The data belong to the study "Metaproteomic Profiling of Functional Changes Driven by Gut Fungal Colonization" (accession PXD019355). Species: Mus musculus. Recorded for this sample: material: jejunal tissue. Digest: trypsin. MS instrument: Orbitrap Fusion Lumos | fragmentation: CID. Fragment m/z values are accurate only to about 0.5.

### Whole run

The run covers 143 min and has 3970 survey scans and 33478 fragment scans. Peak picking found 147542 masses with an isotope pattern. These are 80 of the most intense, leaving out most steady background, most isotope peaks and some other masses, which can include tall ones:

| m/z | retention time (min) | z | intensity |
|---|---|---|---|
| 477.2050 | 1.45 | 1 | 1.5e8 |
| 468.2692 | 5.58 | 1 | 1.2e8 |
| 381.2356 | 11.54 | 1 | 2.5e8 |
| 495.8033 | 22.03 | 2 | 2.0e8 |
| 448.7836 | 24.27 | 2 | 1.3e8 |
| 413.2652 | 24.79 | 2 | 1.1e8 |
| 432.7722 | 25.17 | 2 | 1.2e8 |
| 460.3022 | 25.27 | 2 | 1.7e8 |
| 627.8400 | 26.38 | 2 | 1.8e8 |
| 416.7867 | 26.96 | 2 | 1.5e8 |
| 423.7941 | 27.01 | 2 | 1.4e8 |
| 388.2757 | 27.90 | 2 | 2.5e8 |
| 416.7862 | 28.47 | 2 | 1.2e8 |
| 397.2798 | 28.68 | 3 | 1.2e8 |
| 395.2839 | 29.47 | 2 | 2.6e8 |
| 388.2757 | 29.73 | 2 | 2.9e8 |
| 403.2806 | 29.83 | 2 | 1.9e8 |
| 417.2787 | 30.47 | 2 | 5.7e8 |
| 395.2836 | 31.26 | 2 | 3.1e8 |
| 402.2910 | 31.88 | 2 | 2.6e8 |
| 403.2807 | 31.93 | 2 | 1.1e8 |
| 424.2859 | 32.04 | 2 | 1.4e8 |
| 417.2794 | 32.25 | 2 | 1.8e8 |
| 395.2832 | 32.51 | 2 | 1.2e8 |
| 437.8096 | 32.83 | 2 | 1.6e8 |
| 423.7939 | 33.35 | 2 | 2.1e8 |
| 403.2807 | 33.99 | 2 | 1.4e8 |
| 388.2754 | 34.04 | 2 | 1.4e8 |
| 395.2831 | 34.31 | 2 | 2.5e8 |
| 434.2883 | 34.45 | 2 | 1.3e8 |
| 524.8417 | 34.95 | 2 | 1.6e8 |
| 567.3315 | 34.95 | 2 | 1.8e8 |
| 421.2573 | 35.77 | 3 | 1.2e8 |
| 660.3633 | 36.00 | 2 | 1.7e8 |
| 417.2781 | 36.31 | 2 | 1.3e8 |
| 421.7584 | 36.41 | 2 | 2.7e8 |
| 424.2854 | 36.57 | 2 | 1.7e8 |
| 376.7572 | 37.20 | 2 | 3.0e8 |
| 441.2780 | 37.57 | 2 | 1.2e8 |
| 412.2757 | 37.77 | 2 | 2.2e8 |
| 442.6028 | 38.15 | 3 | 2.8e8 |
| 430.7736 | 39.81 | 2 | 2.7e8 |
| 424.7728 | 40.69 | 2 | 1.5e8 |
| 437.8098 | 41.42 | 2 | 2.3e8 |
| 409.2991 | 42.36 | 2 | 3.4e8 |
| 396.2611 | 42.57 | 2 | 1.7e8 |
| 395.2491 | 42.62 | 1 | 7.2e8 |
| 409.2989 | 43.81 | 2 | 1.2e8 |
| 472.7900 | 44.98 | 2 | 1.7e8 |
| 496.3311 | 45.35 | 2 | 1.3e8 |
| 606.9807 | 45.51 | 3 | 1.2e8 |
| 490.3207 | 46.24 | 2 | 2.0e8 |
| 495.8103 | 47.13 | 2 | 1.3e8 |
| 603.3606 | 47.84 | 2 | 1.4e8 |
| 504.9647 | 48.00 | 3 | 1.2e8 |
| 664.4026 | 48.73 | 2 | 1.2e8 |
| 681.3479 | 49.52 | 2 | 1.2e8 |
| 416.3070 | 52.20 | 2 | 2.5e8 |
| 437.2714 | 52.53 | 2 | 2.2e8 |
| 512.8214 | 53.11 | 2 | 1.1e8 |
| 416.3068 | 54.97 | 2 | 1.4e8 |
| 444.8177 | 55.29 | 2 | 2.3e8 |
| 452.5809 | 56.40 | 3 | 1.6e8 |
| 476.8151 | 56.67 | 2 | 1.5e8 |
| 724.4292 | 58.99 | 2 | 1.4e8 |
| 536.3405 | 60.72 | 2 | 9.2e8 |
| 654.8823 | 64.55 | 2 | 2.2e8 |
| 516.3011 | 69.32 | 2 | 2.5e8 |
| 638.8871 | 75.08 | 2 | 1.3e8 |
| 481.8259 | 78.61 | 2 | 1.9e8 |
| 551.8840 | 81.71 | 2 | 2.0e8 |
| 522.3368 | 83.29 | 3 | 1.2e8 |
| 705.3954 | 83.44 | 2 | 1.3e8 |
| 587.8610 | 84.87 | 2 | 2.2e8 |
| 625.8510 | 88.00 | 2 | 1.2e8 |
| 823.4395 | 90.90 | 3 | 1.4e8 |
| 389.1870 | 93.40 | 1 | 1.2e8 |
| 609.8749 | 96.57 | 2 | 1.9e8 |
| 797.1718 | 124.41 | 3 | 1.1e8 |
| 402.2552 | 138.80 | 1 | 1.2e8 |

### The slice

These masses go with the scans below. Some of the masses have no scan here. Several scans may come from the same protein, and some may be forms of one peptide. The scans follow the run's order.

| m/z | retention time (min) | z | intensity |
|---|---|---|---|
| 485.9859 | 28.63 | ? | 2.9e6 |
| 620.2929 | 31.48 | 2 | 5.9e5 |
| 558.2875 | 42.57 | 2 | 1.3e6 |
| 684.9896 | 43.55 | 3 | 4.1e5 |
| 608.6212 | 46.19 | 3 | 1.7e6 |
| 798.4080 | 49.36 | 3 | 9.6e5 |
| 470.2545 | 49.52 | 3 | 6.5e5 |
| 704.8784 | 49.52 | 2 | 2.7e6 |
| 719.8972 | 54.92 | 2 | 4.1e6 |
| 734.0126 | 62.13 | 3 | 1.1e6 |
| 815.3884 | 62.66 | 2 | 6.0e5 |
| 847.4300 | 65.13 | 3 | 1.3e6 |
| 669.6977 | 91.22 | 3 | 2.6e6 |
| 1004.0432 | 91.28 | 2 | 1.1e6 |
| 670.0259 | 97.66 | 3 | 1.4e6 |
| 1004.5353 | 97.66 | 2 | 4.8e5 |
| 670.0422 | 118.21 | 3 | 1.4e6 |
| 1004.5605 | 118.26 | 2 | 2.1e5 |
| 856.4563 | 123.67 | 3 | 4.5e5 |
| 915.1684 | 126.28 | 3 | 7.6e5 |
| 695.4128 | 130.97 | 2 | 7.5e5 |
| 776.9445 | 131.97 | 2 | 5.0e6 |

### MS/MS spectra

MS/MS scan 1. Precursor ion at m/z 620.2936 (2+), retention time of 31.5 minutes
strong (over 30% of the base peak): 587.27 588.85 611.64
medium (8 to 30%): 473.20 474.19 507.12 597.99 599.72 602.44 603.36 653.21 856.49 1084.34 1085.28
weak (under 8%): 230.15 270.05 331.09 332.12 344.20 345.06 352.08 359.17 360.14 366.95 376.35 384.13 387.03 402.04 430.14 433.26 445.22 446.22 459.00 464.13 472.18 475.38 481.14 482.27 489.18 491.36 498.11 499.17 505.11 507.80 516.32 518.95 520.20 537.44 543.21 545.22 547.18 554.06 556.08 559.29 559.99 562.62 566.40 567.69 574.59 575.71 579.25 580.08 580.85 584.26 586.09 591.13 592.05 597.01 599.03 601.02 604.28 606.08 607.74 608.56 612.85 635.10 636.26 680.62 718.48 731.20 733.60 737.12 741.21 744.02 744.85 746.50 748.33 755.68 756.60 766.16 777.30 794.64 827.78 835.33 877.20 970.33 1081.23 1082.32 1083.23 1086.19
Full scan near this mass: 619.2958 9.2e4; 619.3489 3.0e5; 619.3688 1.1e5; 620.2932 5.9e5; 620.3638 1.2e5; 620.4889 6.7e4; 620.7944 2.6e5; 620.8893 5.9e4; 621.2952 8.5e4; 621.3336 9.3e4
Call: [+229.1629]-DEIPGDNNH 99%
Matched peaks: 345.06 [b1]; 384.13 [y3]; 474.19 [b2]; 475.38 [b2 iso1]; 481.14 [y4-H2O]; 556.08 [y5]; 559.29 [a3]; 587.27 [b3]; 611.64 [precursor-H2O++]; 636.26 [y6-NH3]; 653.21 [y6]; 741.21 [b5]; 748.33 [y7-H2O]; 856.49 [b6]; 970.33 [b7]; 1084.34 [b8]; 1085.28 [b8 iso1]

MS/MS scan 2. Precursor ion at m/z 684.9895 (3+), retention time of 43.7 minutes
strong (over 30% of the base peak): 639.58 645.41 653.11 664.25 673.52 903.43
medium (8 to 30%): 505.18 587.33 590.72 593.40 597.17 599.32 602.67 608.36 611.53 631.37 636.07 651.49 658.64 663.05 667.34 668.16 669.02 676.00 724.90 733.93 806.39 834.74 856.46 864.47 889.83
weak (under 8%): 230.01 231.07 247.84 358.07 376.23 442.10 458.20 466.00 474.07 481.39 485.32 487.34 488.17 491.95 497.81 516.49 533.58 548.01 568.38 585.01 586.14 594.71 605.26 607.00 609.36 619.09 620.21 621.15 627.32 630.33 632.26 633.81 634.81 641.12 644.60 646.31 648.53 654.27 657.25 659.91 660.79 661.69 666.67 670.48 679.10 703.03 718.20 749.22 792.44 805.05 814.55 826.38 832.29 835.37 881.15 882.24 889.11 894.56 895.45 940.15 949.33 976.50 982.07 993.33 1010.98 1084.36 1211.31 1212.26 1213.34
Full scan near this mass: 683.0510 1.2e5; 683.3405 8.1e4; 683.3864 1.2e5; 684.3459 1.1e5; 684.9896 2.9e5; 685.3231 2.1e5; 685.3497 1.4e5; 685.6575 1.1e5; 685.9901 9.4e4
Call: [+229.1629]-DEIPGDNNHNLYGHQT 99%
Matched peaks: 442.10 [y4]; 485.32 [y8++]; 587.33 [b3]; 590.72 [y10-NH3++ or y10-H2O++]; 599.32 [y10++]; 605.26 [y5]; 611.53 [b9++]; 645.41 [b15+++]; 718.20 [y6]; 724.90 [b11++ or y13-H2O++]; 733.93 [y13++]; 806.39 [b12++]; 832.29 [y7]; 834.74 [b13++]; 856.46 [b6]; 903.43 [b14++]

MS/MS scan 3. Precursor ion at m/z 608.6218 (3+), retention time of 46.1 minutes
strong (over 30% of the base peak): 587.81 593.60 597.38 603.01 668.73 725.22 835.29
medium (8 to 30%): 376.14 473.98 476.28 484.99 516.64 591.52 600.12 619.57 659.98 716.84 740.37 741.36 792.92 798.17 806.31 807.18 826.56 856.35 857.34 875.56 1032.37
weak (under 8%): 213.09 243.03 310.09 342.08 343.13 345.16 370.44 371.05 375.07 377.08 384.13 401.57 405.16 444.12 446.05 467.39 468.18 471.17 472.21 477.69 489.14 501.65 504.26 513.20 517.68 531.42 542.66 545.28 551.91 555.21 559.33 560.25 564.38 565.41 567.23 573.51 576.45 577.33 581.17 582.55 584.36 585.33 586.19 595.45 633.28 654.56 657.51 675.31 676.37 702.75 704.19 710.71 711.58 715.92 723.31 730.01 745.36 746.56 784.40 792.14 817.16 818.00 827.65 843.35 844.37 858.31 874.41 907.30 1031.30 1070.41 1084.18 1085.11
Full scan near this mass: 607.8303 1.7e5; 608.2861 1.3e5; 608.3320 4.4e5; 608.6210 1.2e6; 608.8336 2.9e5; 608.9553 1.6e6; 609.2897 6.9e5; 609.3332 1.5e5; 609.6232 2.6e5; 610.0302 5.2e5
Relative to scan 2, this peptide measures about 229.10 Da lighter. Shared peaks include scan 2's b6 and b12++. Shifted by that mass, divided by the ion's charge: that scan's y4 to 213.09 (y2 here), y5 to 376.14 (y3 here), y6 to 489.14 (y4 here), y10++ to 484.99 (y8++ here), y13++ to 619.57 (y11++ here).
Call: [+229.1629]-DEIPGDNNHNLYGH 99%
Matched peaks: 213.09 [y2]; 345.16 [b1]; 376.14 [y3]; 377.08 [y3 iso1]; 473.98 [b2]; 484.99 [y8++]; 489.14 [y4]; 559.33 [a3]; 619.57 [y11++]; 668.73 [b10++]; 725.22 [b11++]; 740.37 [y6 or y13++]; 806.31 [b12++]; 835.29 [b13++]; 856.35 [b6]; 857.34 [b6 iso1]

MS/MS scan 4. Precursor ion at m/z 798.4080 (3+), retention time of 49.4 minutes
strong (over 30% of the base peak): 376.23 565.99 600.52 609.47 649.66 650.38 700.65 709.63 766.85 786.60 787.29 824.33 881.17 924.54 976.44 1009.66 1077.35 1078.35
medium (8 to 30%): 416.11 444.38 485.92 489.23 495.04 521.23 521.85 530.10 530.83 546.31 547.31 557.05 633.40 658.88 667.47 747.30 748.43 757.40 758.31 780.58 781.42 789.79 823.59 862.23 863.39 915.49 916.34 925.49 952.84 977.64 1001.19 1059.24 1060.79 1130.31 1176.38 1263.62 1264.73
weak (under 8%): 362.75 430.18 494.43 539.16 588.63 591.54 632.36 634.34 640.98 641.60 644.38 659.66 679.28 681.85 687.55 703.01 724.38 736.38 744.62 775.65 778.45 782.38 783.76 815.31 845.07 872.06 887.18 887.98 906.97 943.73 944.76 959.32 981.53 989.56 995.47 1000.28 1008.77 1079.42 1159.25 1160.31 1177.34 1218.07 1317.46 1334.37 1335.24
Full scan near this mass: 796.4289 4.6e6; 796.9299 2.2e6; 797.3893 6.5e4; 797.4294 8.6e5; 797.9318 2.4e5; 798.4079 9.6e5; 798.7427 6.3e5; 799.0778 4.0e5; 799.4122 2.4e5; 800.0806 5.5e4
Call: [+229.1629]-ADNHGYTAASVTNDNSGLK[+229.1629] 99%
Matched peaks: 376.23 [y1]; 416.11 [b2]; 444.38 [b6++]; 489.23 [y2]; 495.04 [b7++]; 530.10 [b3 or b8++]; 546.31 [y3]; 547.31 [y3 iso1]; 565.99 [b9++]; 609.47 [b10++]; 632.36 [y10++]; 633.40 [y4]; 634.34 [y4 iso1]; 658.88 [b11++ or y11-H2O++]; 709.63 [b12++]; 724.38 [b5]; 747.30 [y5]; 748.43 [y5 iso1]; 757.40 [b13-H2O++]; 766.85 [b13++]; 824.33 [b14++]; 862.23 [y6]; 881.17 [b15++]; 915.49 [b16-H2O++]; 924.54 [b16++]; 952.84 [b17++]; 976.44 [y7]; 977.64 [y7 iso1]; 989.56 [y17++]; 1009.66 [b18++]; 1059.24 [b8]; 1077.35 [y8]; 1078.35 [y8 iso1]; 1130.31 [b9]; 1176.38 [y9]; 1177.34 [y9 iso1]; 1263.62 [y10]; 1264.73 [y10 iso1]

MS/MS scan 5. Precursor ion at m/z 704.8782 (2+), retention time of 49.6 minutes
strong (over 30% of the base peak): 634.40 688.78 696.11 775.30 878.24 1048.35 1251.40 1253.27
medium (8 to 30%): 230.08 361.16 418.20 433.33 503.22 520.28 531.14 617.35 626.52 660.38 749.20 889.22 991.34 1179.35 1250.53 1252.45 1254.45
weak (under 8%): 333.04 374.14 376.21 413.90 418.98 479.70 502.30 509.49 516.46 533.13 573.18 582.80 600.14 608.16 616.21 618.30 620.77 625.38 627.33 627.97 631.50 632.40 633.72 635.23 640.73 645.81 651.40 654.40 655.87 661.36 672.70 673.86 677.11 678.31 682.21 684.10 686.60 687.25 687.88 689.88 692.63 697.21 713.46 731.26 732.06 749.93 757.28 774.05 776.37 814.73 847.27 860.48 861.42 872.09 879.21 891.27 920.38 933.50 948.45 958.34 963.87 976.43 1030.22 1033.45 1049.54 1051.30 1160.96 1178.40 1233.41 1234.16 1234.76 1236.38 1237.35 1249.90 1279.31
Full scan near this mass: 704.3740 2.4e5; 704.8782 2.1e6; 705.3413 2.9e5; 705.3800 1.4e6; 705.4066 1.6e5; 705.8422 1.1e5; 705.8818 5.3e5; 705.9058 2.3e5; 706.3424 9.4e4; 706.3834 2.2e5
Call: [+229.1629]-MGIEDNSGK[+229.1629] 99%
Matched peaks: 333.04 [a1]; 361.16 [b1]; 376.21 [y1]; 418.20 [b2]; 433.33 [y2]; 503.22 [a3 or y3-NH3]; 520.28 [y3]; 531.14 [b3]; 616.21 [y4-H2O]; 617.35 [y4-NH3]; 618.30 [y4-NH3 iso1]; 634.40 [y4]; 635.23 [y4 iso1]; 660.38 [b4]; 661.36 [b4 iso1]; 696.11 [precursor-H2O++]; 731.26 [y5-H2O]; 749.20 [y5]; 775.30 [b5]; 776.37 [b5 iso1]; 860.48 [y6-H2O]; 861.42 [y6-H2O iso1]; 878.24 [y6]; 879.21 [y6 iso1]; 889.22 [b6]; 958.34 [b7-H2O]; 976.43 [b7]; 991.34 [y7]; 1033.45 [b8]; 1048.35 [y8]; 1049.54 [y8 iso1]

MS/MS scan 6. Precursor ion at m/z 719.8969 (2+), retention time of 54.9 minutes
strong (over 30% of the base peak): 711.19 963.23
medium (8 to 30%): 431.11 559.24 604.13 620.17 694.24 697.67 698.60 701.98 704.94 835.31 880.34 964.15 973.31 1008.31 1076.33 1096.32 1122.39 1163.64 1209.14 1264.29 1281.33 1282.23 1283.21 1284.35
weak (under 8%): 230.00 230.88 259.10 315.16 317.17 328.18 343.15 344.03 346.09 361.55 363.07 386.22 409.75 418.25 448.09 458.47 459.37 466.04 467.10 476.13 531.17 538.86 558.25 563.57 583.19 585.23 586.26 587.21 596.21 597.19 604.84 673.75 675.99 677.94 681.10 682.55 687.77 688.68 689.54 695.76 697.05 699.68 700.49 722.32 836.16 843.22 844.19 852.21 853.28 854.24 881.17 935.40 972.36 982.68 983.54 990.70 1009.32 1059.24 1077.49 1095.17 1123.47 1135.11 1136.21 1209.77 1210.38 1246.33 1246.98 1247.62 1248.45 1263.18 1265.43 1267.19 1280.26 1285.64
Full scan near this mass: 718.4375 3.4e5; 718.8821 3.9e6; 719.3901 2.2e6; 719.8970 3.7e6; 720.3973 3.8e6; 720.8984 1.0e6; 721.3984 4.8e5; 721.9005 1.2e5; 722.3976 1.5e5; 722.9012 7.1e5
Call: [+229.1629]-SNQYLQISTR 99%
Matched peaks: 317.17 [b1]; 346.09 [y3-NH3]; 363.07 [y3]; 431.11 [b2]; 476.13 [y4]; 531.17 [a3]; 559.24 [b3]; 604.13 [y5]; 694.24 [a4]; 711.19 [precursor-H2O++]; 722.32 [b4]; 835.31 [b5]; 836.16 [b5 iso1]; 880.34 [y7]; 881.17 [y7 iso1]; 963.23 [b6]; 964.15 [b6 iso1]; 1008.31 [y8]; 1009.32 [y8 iso1]; 1076.33 [b7]; 1077.49 [b7 iso1]; 1122.39 [y9]; 1123.47 [y9 iso1]; 1163.64 [b8]; 1264.29 [b9]; 1265.43 [b9 iso1]

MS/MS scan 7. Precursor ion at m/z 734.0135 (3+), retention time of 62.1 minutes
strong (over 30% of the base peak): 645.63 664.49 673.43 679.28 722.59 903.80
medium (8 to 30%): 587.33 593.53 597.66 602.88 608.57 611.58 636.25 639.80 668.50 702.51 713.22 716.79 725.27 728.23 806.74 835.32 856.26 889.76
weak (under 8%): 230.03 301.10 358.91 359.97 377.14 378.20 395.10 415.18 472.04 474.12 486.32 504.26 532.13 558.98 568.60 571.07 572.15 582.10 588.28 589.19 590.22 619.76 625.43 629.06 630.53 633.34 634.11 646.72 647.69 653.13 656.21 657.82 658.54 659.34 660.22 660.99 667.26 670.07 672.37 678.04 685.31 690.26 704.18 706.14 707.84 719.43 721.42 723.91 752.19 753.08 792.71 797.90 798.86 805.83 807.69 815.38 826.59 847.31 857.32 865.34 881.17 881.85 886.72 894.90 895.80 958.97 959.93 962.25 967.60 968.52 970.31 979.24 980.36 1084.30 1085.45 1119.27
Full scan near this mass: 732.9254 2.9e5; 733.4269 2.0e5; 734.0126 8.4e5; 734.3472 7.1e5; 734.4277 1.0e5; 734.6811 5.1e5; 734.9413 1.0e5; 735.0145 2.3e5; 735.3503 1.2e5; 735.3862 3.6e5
Relative to scan 2, this peptide measures about 147.07 Da heavier. Recurring here: scan 2's b3, b6, b9++, b12++, b14++ and b15+++. Moved by the same mass: that scan's y4 to 589.19 (y5 here), y5 to 752.19 (y6 here), y6 to 865.34 (y7 here).
Call: [+229.1629]-DEIPGDNNHNLYGHQTF 99%
Matched peaks: 395.10 [y3]; 474.12 [b2]; 532.13 [y4]; 587.33 [b3]; 588.28 [b3 iso1]; 589.19 [y5]; 590.22 [y5 iso1]; 611.58 [b9++]; 645.63 [b15+++]; 668.50 [b10++]; 679.28 [b16+++]; 725.27 [b11++]; 728.23 [precursor-H2O+++]; 752.19 [y6]; 753.08 [y6 iso1]; 806.74 [b12++]; 835.32 [b13++]; 856.26 [b6]; 857.32 [b6 iso1]; 865.34 [y7]; 903.80 [b14++]

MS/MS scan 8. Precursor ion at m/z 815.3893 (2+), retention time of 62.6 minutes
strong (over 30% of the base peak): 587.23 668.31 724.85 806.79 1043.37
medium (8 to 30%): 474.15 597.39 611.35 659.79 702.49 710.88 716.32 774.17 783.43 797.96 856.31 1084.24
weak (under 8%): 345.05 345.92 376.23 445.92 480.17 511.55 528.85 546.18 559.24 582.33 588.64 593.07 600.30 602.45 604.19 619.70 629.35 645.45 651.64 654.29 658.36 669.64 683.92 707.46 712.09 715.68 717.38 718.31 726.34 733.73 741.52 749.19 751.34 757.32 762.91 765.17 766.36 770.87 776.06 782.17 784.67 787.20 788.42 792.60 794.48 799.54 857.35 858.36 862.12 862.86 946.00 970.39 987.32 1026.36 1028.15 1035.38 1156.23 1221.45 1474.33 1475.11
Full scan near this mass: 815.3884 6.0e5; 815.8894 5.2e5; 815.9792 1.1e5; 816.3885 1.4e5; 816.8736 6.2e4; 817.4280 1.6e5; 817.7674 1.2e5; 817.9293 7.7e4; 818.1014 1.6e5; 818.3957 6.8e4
Against scan 3, the neutral mass is about 194.08 Da lighter. The peaks in common include scan 3's b1, b2, b6, b10++ and b11++.
Call: [+229.1629]-DEIPGDNNHNLY 99%
Matched peaks: 345.05 [b1]; 474.15 [b2]; 546.18 [y4]; 559.24 [a3]; 587.23 [b3]; 611.35 [b9++]; 668.31 [b10++]; 724.85 [b11++]; 757.32 [y6-NH3]; 774.17 [y6]; 856.31 [b6]; 857.35 [b6 iso1]; 970.39 [b7]; 1026.36 [y9-NH3]; 1043.37 [y9]; 1084.24 [b8]; 1221.45 [b9]

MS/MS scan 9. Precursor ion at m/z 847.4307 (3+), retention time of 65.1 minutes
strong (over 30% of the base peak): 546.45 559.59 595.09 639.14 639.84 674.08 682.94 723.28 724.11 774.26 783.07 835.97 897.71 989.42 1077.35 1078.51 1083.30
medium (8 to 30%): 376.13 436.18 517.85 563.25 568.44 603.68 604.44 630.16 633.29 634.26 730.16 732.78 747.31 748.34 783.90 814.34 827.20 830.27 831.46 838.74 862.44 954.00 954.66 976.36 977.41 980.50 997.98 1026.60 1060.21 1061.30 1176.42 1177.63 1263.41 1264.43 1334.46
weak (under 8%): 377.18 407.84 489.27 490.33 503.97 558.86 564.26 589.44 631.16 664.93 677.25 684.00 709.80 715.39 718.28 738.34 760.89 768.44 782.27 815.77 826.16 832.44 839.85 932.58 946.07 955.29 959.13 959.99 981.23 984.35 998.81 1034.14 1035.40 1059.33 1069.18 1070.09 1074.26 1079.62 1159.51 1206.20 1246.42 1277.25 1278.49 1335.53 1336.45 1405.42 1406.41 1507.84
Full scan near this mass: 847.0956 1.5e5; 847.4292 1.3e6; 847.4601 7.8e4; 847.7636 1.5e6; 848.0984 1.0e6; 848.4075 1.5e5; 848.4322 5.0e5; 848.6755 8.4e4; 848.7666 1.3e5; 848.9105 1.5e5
Relative to scan 4, this peptide measures about 147.07 Da heavier. Shared peaks include scan 4's y4, y5, y6, y7, y8, y9, y10 and y17++. Shifted by that mass, divided by the ion's charge: scan 4's b2 to 563.25 (b3 here), b6++ to 517.85 (b7++ here), b7++ to 568.44 (b8++ here), b9++ to 639.14 (b10++ here), b10++ to 682.94 (b11++ here).
Call: [+229.1629]-FADNHGYTAASVTNDNSGLK[+229.1629] 99%
Matched peaks: 376.13 [y1]; 436.18 [b6++]; 489.27 [y2]; 517.85 [b7++]; 546.45 [y3]; 563.25 [b3]; 564.26 [b3 iso1]; 568.44 [b8++]; 603.68 [b9++]; 630.16 [b10-H2O++]; 633.29 [y4]; 639.14 [b10++]; 677.25 [b4]; 682.94 [b11++]; 723.28 [b12-H2O++]; 732.78 [b12++]; 747.31 [y5]; 783.07 [b13++]; 814.34 [b5]; 862.44 [y6]; 897.71 [b15++]; 932.58 [y16++]; 954.66 [b16++]; 976.36 [y7]; 977.41 [y7 iso1]; 980.50 [y17-H2O++]; 989.42 [y17++]; 997.98 [b17++]; 1026.60 [b18++]; 1077.35 [y8]; 1078.51 [y8 iso1]; 1083.30 [b19++]; 1159.51 [y9-NH3]; 1176.42 [y9]; 1263.41 [y10]; 1264.43 [y10 iso1]; 1334.46 [y11]; 1335.53 [y11 iso1]

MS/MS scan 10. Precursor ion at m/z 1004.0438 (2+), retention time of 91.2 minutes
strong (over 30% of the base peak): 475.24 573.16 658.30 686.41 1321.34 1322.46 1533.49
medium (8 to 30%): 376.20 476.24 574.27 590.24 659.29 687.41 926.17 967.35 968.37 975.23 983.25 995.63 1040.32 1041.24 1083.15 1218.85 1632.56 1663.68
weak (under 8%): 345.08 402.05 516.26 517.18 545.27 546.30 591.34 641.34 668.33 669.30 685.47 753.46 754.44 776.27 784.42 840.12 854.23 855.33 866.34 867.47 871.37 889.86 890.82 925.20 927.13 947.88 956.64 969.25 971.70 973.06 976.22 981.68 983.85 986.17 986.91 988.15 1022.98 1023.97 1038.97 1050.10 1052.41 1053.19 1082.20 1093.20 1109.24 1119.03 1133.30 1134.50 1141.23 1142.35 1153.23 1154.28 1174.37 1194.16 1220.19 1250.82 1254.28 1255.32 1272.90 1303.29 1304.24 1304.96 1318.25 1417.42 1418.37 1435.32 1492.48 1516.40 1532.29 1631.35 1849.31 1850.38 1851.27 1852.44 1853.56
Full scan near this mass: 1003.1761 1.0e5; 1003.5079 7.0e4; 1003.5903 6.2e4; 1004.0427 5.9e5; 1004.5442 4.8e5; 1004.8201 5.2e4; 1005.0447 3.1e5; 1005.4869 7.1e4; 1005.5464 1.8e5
Call: [+229.1629]-DGNGIPAADTLYDVK[+229.1629] 99%
Matched peaks: 345.08 [b1]; 376.20 [y1]; 475.24 [y2]; 476.24 [y2 iso1]; 516.26 [b3]; 517.18 [b3 iso1]; 545.27 [a4]; 573.16 [b4]; 574.27 [b4 iso1]; 590.24 [y3]; 591.34 [y3 iso1]; 658.30 [a5]; 668.33 [b5-H2O]; 669.30 [b5-NH3]; 686.41 [b5]; 687.41 [b5 iso1]; 753.46 [y4]; 854.23 [b7]; 866.34 [y5]; 867.47 [y5 iso1]; 925.20 [b8]; 967.35 [y6]; 968.37 [y6 iso1]; 1040.32 [b9]; 1321.34 [y10]

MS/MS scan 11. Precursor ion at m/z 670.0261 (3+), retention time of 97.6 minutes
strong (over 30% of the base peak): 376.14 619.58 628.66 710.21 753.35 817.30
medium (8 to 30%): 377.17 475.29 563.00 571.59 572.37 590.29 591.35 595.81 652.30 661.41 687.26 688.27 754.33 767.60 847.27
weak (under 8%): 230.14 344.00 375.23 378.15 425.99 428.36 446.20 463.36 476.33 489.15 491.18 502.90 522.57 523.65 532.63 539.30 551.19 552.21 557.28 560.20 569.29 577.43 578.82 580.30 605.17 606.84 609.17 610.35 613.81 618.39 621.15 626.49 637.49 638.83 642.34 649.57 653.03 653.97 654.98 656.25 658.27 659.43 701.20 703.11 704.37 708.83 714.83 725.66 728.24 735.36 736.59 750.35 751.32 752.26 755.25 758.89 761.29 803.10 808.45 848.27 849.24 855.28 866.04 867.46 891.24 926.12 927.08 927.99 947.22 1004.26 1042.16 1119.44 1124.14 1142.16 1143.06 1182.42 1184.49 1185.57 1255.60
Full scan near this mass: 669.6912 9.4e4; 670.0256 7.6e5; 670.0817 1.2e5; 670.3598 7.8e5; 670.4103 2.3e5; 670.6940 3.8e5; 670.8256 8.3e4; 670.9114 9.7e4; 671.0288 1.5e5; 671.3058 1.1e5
Relative to scan 10, the neutral mass is about 0.98 Da heavier. Recurring here: that scan's y1, y2, y3 and y4.
Call: [+229.1629]-DGN[+0.9840]GIPAADTLYDVK[+229.1629] 90%
Matched peaks: 376.14 [y1]; 377.17 [y1 iso1]; 475.29 [y2]; 476.33 [y2 iso1]; 489.15 [a3]; 563.00 [b10-H2O++]; 571.59 [b10++]; 577.43 [y8++]; 590.29 [y3]; 591.35 [y3 iso1]; 619.58 [b11-H2O++]; 628.66 [b11++]; 652.30 [y10-H2O++]; 661.41 [y10++]; 687.26 [b5]; 688.27 [b5 iso1]; 710.21 [b12++]; 735.36 [y4-H2O]; 753.35 [y4]; 754.33 [y4 iso1]; 767.60 [b13++]; 817.30 [b14++]; 855.28 [b7]; 1255.60 [b11]

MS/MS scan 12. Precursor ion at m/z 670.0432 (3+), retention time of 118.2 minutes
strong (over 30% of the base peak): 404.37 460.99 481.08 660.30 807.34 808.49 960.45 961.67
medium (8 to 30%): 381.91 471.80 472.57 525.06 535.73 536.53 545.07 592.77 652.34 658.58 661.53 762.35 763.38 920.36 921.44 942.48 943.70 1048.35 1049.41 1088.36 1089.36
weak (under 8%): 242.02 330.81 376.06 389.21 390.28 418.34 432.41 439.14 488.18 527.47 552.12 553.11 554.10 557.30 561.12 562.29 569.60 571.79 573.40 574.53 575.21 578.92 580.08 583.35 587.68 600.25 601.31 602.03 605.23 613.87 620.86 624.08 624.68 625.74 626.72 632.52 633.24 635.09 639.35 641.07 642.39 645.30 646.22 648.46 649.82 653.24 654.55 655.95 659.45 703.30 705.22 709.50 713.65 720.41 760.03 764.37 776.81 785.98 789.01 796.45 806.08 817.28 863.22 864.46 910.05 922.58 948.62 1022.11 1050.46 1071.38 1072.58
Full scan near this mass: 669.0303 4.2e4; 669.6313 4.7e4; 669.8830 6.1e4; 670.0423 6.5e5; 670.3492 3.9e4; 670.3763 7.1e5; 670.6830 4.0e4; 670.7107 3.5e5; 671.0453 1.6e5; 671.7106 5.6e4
Call: [+229.1629]-AMEVFIQPTPIITYR 99%
Matched peaks: 381.91 [y6++]; 439.14 [y3]; 471.80 [y8-H2O++]; 481.08 [y8++]; 525.06 [b7++]; 535.73 [y9-H2O++]; 545.07 [y9++]; 561.12 [b3]; 592.77 [y10-NH3++ or y10-H2O++]; 601.31 [y10++]; 660.30 [b4]; 762.35 [y6]; 763.38 [y6 iso1]; 807.34 [b5]; 808.49 [b5 iso1]; 920.36 [b6]; 921.44 [b6 iso1]; 942.48 [y8-H2O]; 960.45 [y8]; 1048.35 [b7]

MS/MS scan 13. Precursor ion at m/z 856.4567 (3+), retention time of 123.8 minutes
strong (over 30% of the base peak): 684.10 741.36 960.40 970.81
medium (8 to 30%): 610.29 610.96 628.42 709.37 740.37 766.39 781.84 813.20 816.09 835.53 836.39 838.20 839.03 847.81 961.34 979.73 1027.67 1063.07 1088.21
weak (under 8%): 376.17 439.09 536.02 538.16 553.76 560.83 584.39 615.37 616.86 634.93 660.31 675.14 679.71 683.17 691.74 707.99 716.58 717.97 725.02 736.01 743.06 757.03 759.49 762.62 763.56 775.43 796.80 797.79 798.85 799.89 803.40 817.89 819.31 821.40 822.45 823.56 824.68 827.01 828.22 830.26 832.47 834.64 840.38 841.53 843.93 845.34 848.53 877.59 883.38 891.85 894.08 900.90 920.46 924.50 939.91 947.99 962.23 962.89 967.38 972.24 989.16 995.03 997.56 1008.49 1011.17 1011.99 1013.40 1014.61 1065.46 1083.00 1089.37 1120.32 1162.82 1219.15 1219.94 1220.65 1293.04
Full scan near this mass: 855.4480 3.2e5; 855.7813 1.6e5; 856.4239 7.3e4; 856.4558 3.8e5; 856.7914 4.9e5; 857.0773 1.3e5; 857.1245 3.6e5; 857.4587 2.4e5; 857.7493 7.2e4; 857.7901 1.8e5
Call: [+229.1629]-LMNSNAMEVFIQPTPIITYR 50%
Matched peaks: 610.29 [b9++]; 684.10 [b10++]; 740.37 [b11++]; 960.40 [y8]; 961.34 [y8 iso1]

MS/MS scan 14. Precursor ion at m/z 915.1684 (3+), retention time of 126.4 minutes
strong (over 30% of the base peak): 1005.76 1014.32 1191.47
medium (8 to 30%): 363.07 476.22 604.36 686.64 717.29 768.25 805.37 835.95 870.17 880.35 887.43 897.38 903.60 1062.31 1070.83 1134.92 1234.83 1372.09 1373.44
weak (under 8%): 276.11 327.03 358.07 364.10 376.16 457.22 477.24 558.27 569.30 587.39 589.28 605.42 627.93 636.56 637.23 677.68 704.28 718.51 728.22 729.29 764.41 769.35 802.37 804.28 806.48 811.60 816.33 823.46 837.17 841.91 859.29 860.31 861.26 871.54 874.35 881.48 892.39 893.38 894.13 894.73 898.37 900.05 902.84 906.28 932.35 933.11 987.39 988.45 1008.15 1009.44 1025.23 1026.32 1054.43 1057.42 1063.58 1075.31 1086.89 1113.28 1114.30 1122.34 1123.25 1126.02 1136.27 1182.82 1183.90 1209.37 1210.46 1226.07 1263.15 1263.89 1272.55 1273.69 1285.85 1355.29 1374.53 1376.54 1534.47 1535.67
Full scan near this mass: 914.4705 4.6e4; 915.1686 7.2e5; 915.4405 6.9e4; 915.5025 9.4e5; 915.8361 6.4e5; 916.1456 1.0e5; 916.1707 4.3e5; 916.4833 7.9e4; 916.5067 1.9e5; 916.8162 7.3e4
Against scan 6, this peptide measures about 1304.70 Da heavier. Recurring here: that scan's y3, y4, y5, y7 and y9.
Call: [+229.1629]-VLFDTSIGPLVYSNQYLQISTR 99%
Matched peaks: 276.11 [y2]; 363.07 [y3]; 364.10 [y3 iso1]; 476.22 [y4]; 477.24 [y4 iso1]; 589.28 [b3]; 604.36 [y5]; 605.42 [y5 iso1]; 686.64 [y11++ or b11++]; 704.28 [b4]; 717.29 [y6]; 768.25 [b12++]; 805.37 [b5]; 806.48 [b5 iso1]; 870.17 [y15++]; 874.35 [b6-H2O]; 880.35 [y7]; 892.39 [b6]; 893.38 [b6 iso1]; 1005.76 [b7]; 1014.32 [b16++]; 1062.31 [b8]; 1070.83 [b17++]; 1122.34 [y9]; 1123.25 [y9 iso1]; 1134.92 [b18++]; 1191.47 [b19++]; 1209.37 [y10]; 1210.46 [y10 iso1]; 1234.83 [b20++]; 1272.55 [b10]

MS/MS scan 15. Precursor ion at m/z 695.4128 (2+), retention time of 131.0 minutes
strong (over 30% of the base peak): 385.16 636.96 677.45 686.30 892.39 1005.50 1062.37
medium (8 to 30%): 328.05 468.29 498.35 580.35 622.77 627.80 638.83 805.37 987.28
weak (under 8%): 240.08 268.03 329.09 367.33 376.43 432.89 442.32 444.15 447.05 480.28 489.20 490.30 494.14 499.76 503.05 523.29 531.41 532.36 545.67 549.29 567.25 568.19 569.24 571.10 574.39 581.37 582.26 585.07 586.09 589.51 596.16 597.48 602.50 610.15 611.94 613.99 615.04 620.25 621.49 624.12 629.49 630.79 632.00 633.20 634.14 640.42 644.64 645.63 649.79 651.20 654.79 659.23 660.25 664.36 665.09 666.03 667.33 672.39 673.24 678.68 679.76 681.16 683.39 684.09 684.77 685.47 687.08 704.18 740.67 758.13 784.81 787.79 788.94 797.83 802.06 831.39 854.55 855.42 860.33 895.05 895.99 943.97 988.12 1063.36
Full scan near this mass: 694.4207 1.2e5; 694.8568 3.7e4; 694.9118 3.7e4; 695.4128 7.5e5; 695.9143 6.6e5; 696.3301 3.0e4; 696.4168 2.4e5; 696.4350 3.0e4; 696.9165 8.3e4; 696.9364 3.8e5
Against scan 14, the neutral mass is about 1353.67 Da lighter. Shared peaks include that scan's b4, b5, b6, b7 and b8.
Call: [+229.1629]-VLFDTSIGPLV 99%
Matched peaks: 328.05 [y3]; 385.16 [y4]; 442.32 [b2]; 498.35 [y5]; 567.25 [y6-H2O]; 704.18 [b4]; 805.37 [b5]; 892.39 [b6]; 1005.50 [b7]; 1062.37 [b8]; 1063.36 [b8 iso1]

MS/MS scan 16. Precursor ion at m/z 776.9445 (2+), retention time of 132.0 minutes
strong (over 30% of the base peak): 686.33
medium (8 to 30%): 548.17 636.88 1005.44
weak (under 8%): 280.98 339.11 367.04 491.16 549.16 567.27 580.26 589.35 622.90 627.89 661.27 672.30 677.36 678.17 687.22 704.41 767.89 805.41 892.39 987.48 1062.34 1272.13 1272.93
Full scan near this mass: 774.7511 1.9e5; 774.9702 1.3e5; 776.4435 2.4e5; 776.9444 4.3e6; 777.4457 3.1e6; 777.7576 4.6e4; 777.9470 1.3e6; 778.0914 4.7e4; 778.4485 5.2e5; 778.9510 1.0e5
Against scan 15, this peptide measures about 163.06 Da heavier. Shared peaks include scan 15's b5, b6, b7 and b8. Moved by the same mass: that scan's y3 to 491.16 (y4 here), y4 to 548.17 (y5 here), y5 to 661.27 (y6 here).
Call: [+229.1629]-VLFDTSIGPLVY 99%
Matched peaks: 491.16 [y4]; 548.17 [y5]; 549.16 [y5 iso1]; 661.27 [y6]; 686.33 [b4-H2O]; 687.22 [b4-H2O iso1]; 767.89 [precursor-H2O++]; 805.41 [b5]; 892.39 [b6]; 987.48 [b7-H2O]; 1005.44 [b7]; 1062.34 [b8]

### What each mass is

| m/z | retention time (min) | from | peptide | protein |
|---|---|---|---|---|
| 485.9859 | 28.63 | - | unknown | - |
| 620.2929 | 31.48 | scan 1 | [+229.1629]-DEIPGDNNH | Sis |
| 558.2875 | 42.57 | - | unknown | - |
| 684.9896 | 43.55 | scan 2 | [+229.1629]-DEIPGDNNHNLYGHQT | Sis |
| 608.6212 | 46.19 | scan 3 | [+229.1629]-DEIPGDNNHNLYGH | Sis |
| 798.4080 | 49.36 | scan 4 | [+229.1629]-ADNHGYTAASVTNDNSGLK[+229.1629] | Sis |
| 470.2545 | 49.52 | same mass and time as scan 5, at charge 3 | [+229.1629]-MGIEDNSGK[+229.1629] | Sis |
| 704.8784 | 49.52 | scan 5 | [+229.1629]-MGIEDNSGK[+229.1629] | Sis |
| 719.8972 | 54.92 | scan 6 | [+229.1629]-SNQYLQISTR | Sis |
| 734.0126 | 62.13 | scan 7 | [+229.1629]-DEIPGDNNHNLYGHQTF | Sis |
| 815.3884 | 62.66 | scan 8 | [+229.1629]-DEIPGDNNHNLY | Sis |
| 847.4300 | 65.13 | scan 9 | [+229.1629]-FADNHGYTAASVTNDNSGLK[+229.1629] | Sis |
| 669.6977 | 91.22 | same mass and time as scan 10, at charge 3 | [+229.1629]-DGNGIPAADTLYDVK[+229.1629] | Sis |
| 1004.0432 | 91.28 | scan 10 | [+229.1629]-DGNGIPAADTLYDVK[+229.1629] | Sis |
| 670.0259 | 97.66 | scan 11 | [+229.1629]-DGN[+0.9840]GIPAADTLYDVK[+229.1629] | Sis |
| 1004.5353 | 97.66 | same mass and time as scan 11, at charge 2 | [+229.1629]-DGN[+0.9840]GIPAADTLYDVK[+229.1629] | Sis |
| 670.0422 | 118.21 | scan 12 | [+229.1629]-AMEVFIQPTPIITYR | Sis |
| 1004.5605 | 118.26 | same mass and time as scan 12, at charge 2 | [+229.1629]-AMEVFIQPTPIITYR | Sis |
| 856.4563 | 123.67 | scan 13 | [+229.1629]-LMNSNAMEVFIQPTPIITYR (uncertain) | Sis, if the peptide is right |
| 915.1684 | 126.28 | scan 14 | [+229.1629]-VLFDTSIGPLVYSNQYLQISTR | Sis |
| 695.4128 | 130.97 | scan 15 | [+229.1629]-VLFDTSIGPLV | Sis |
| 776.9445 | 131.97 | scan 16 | [+229.1629]-VLFDTSIGPLVY | Sis |

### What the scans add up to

- Scans 1, 2, 3, 4, 5, 6, 7, 8, 9, 10, 11, 12, 14, 15 and 16: 14 peptides of Sucrase-isomaltase, intestinal (Sis, F8VQM5). These scans cover residues 98-117, 169-183, 201-222, 254-270, 272-280 and 291-305 of its 1818 residues. Scan 13 may belong here too.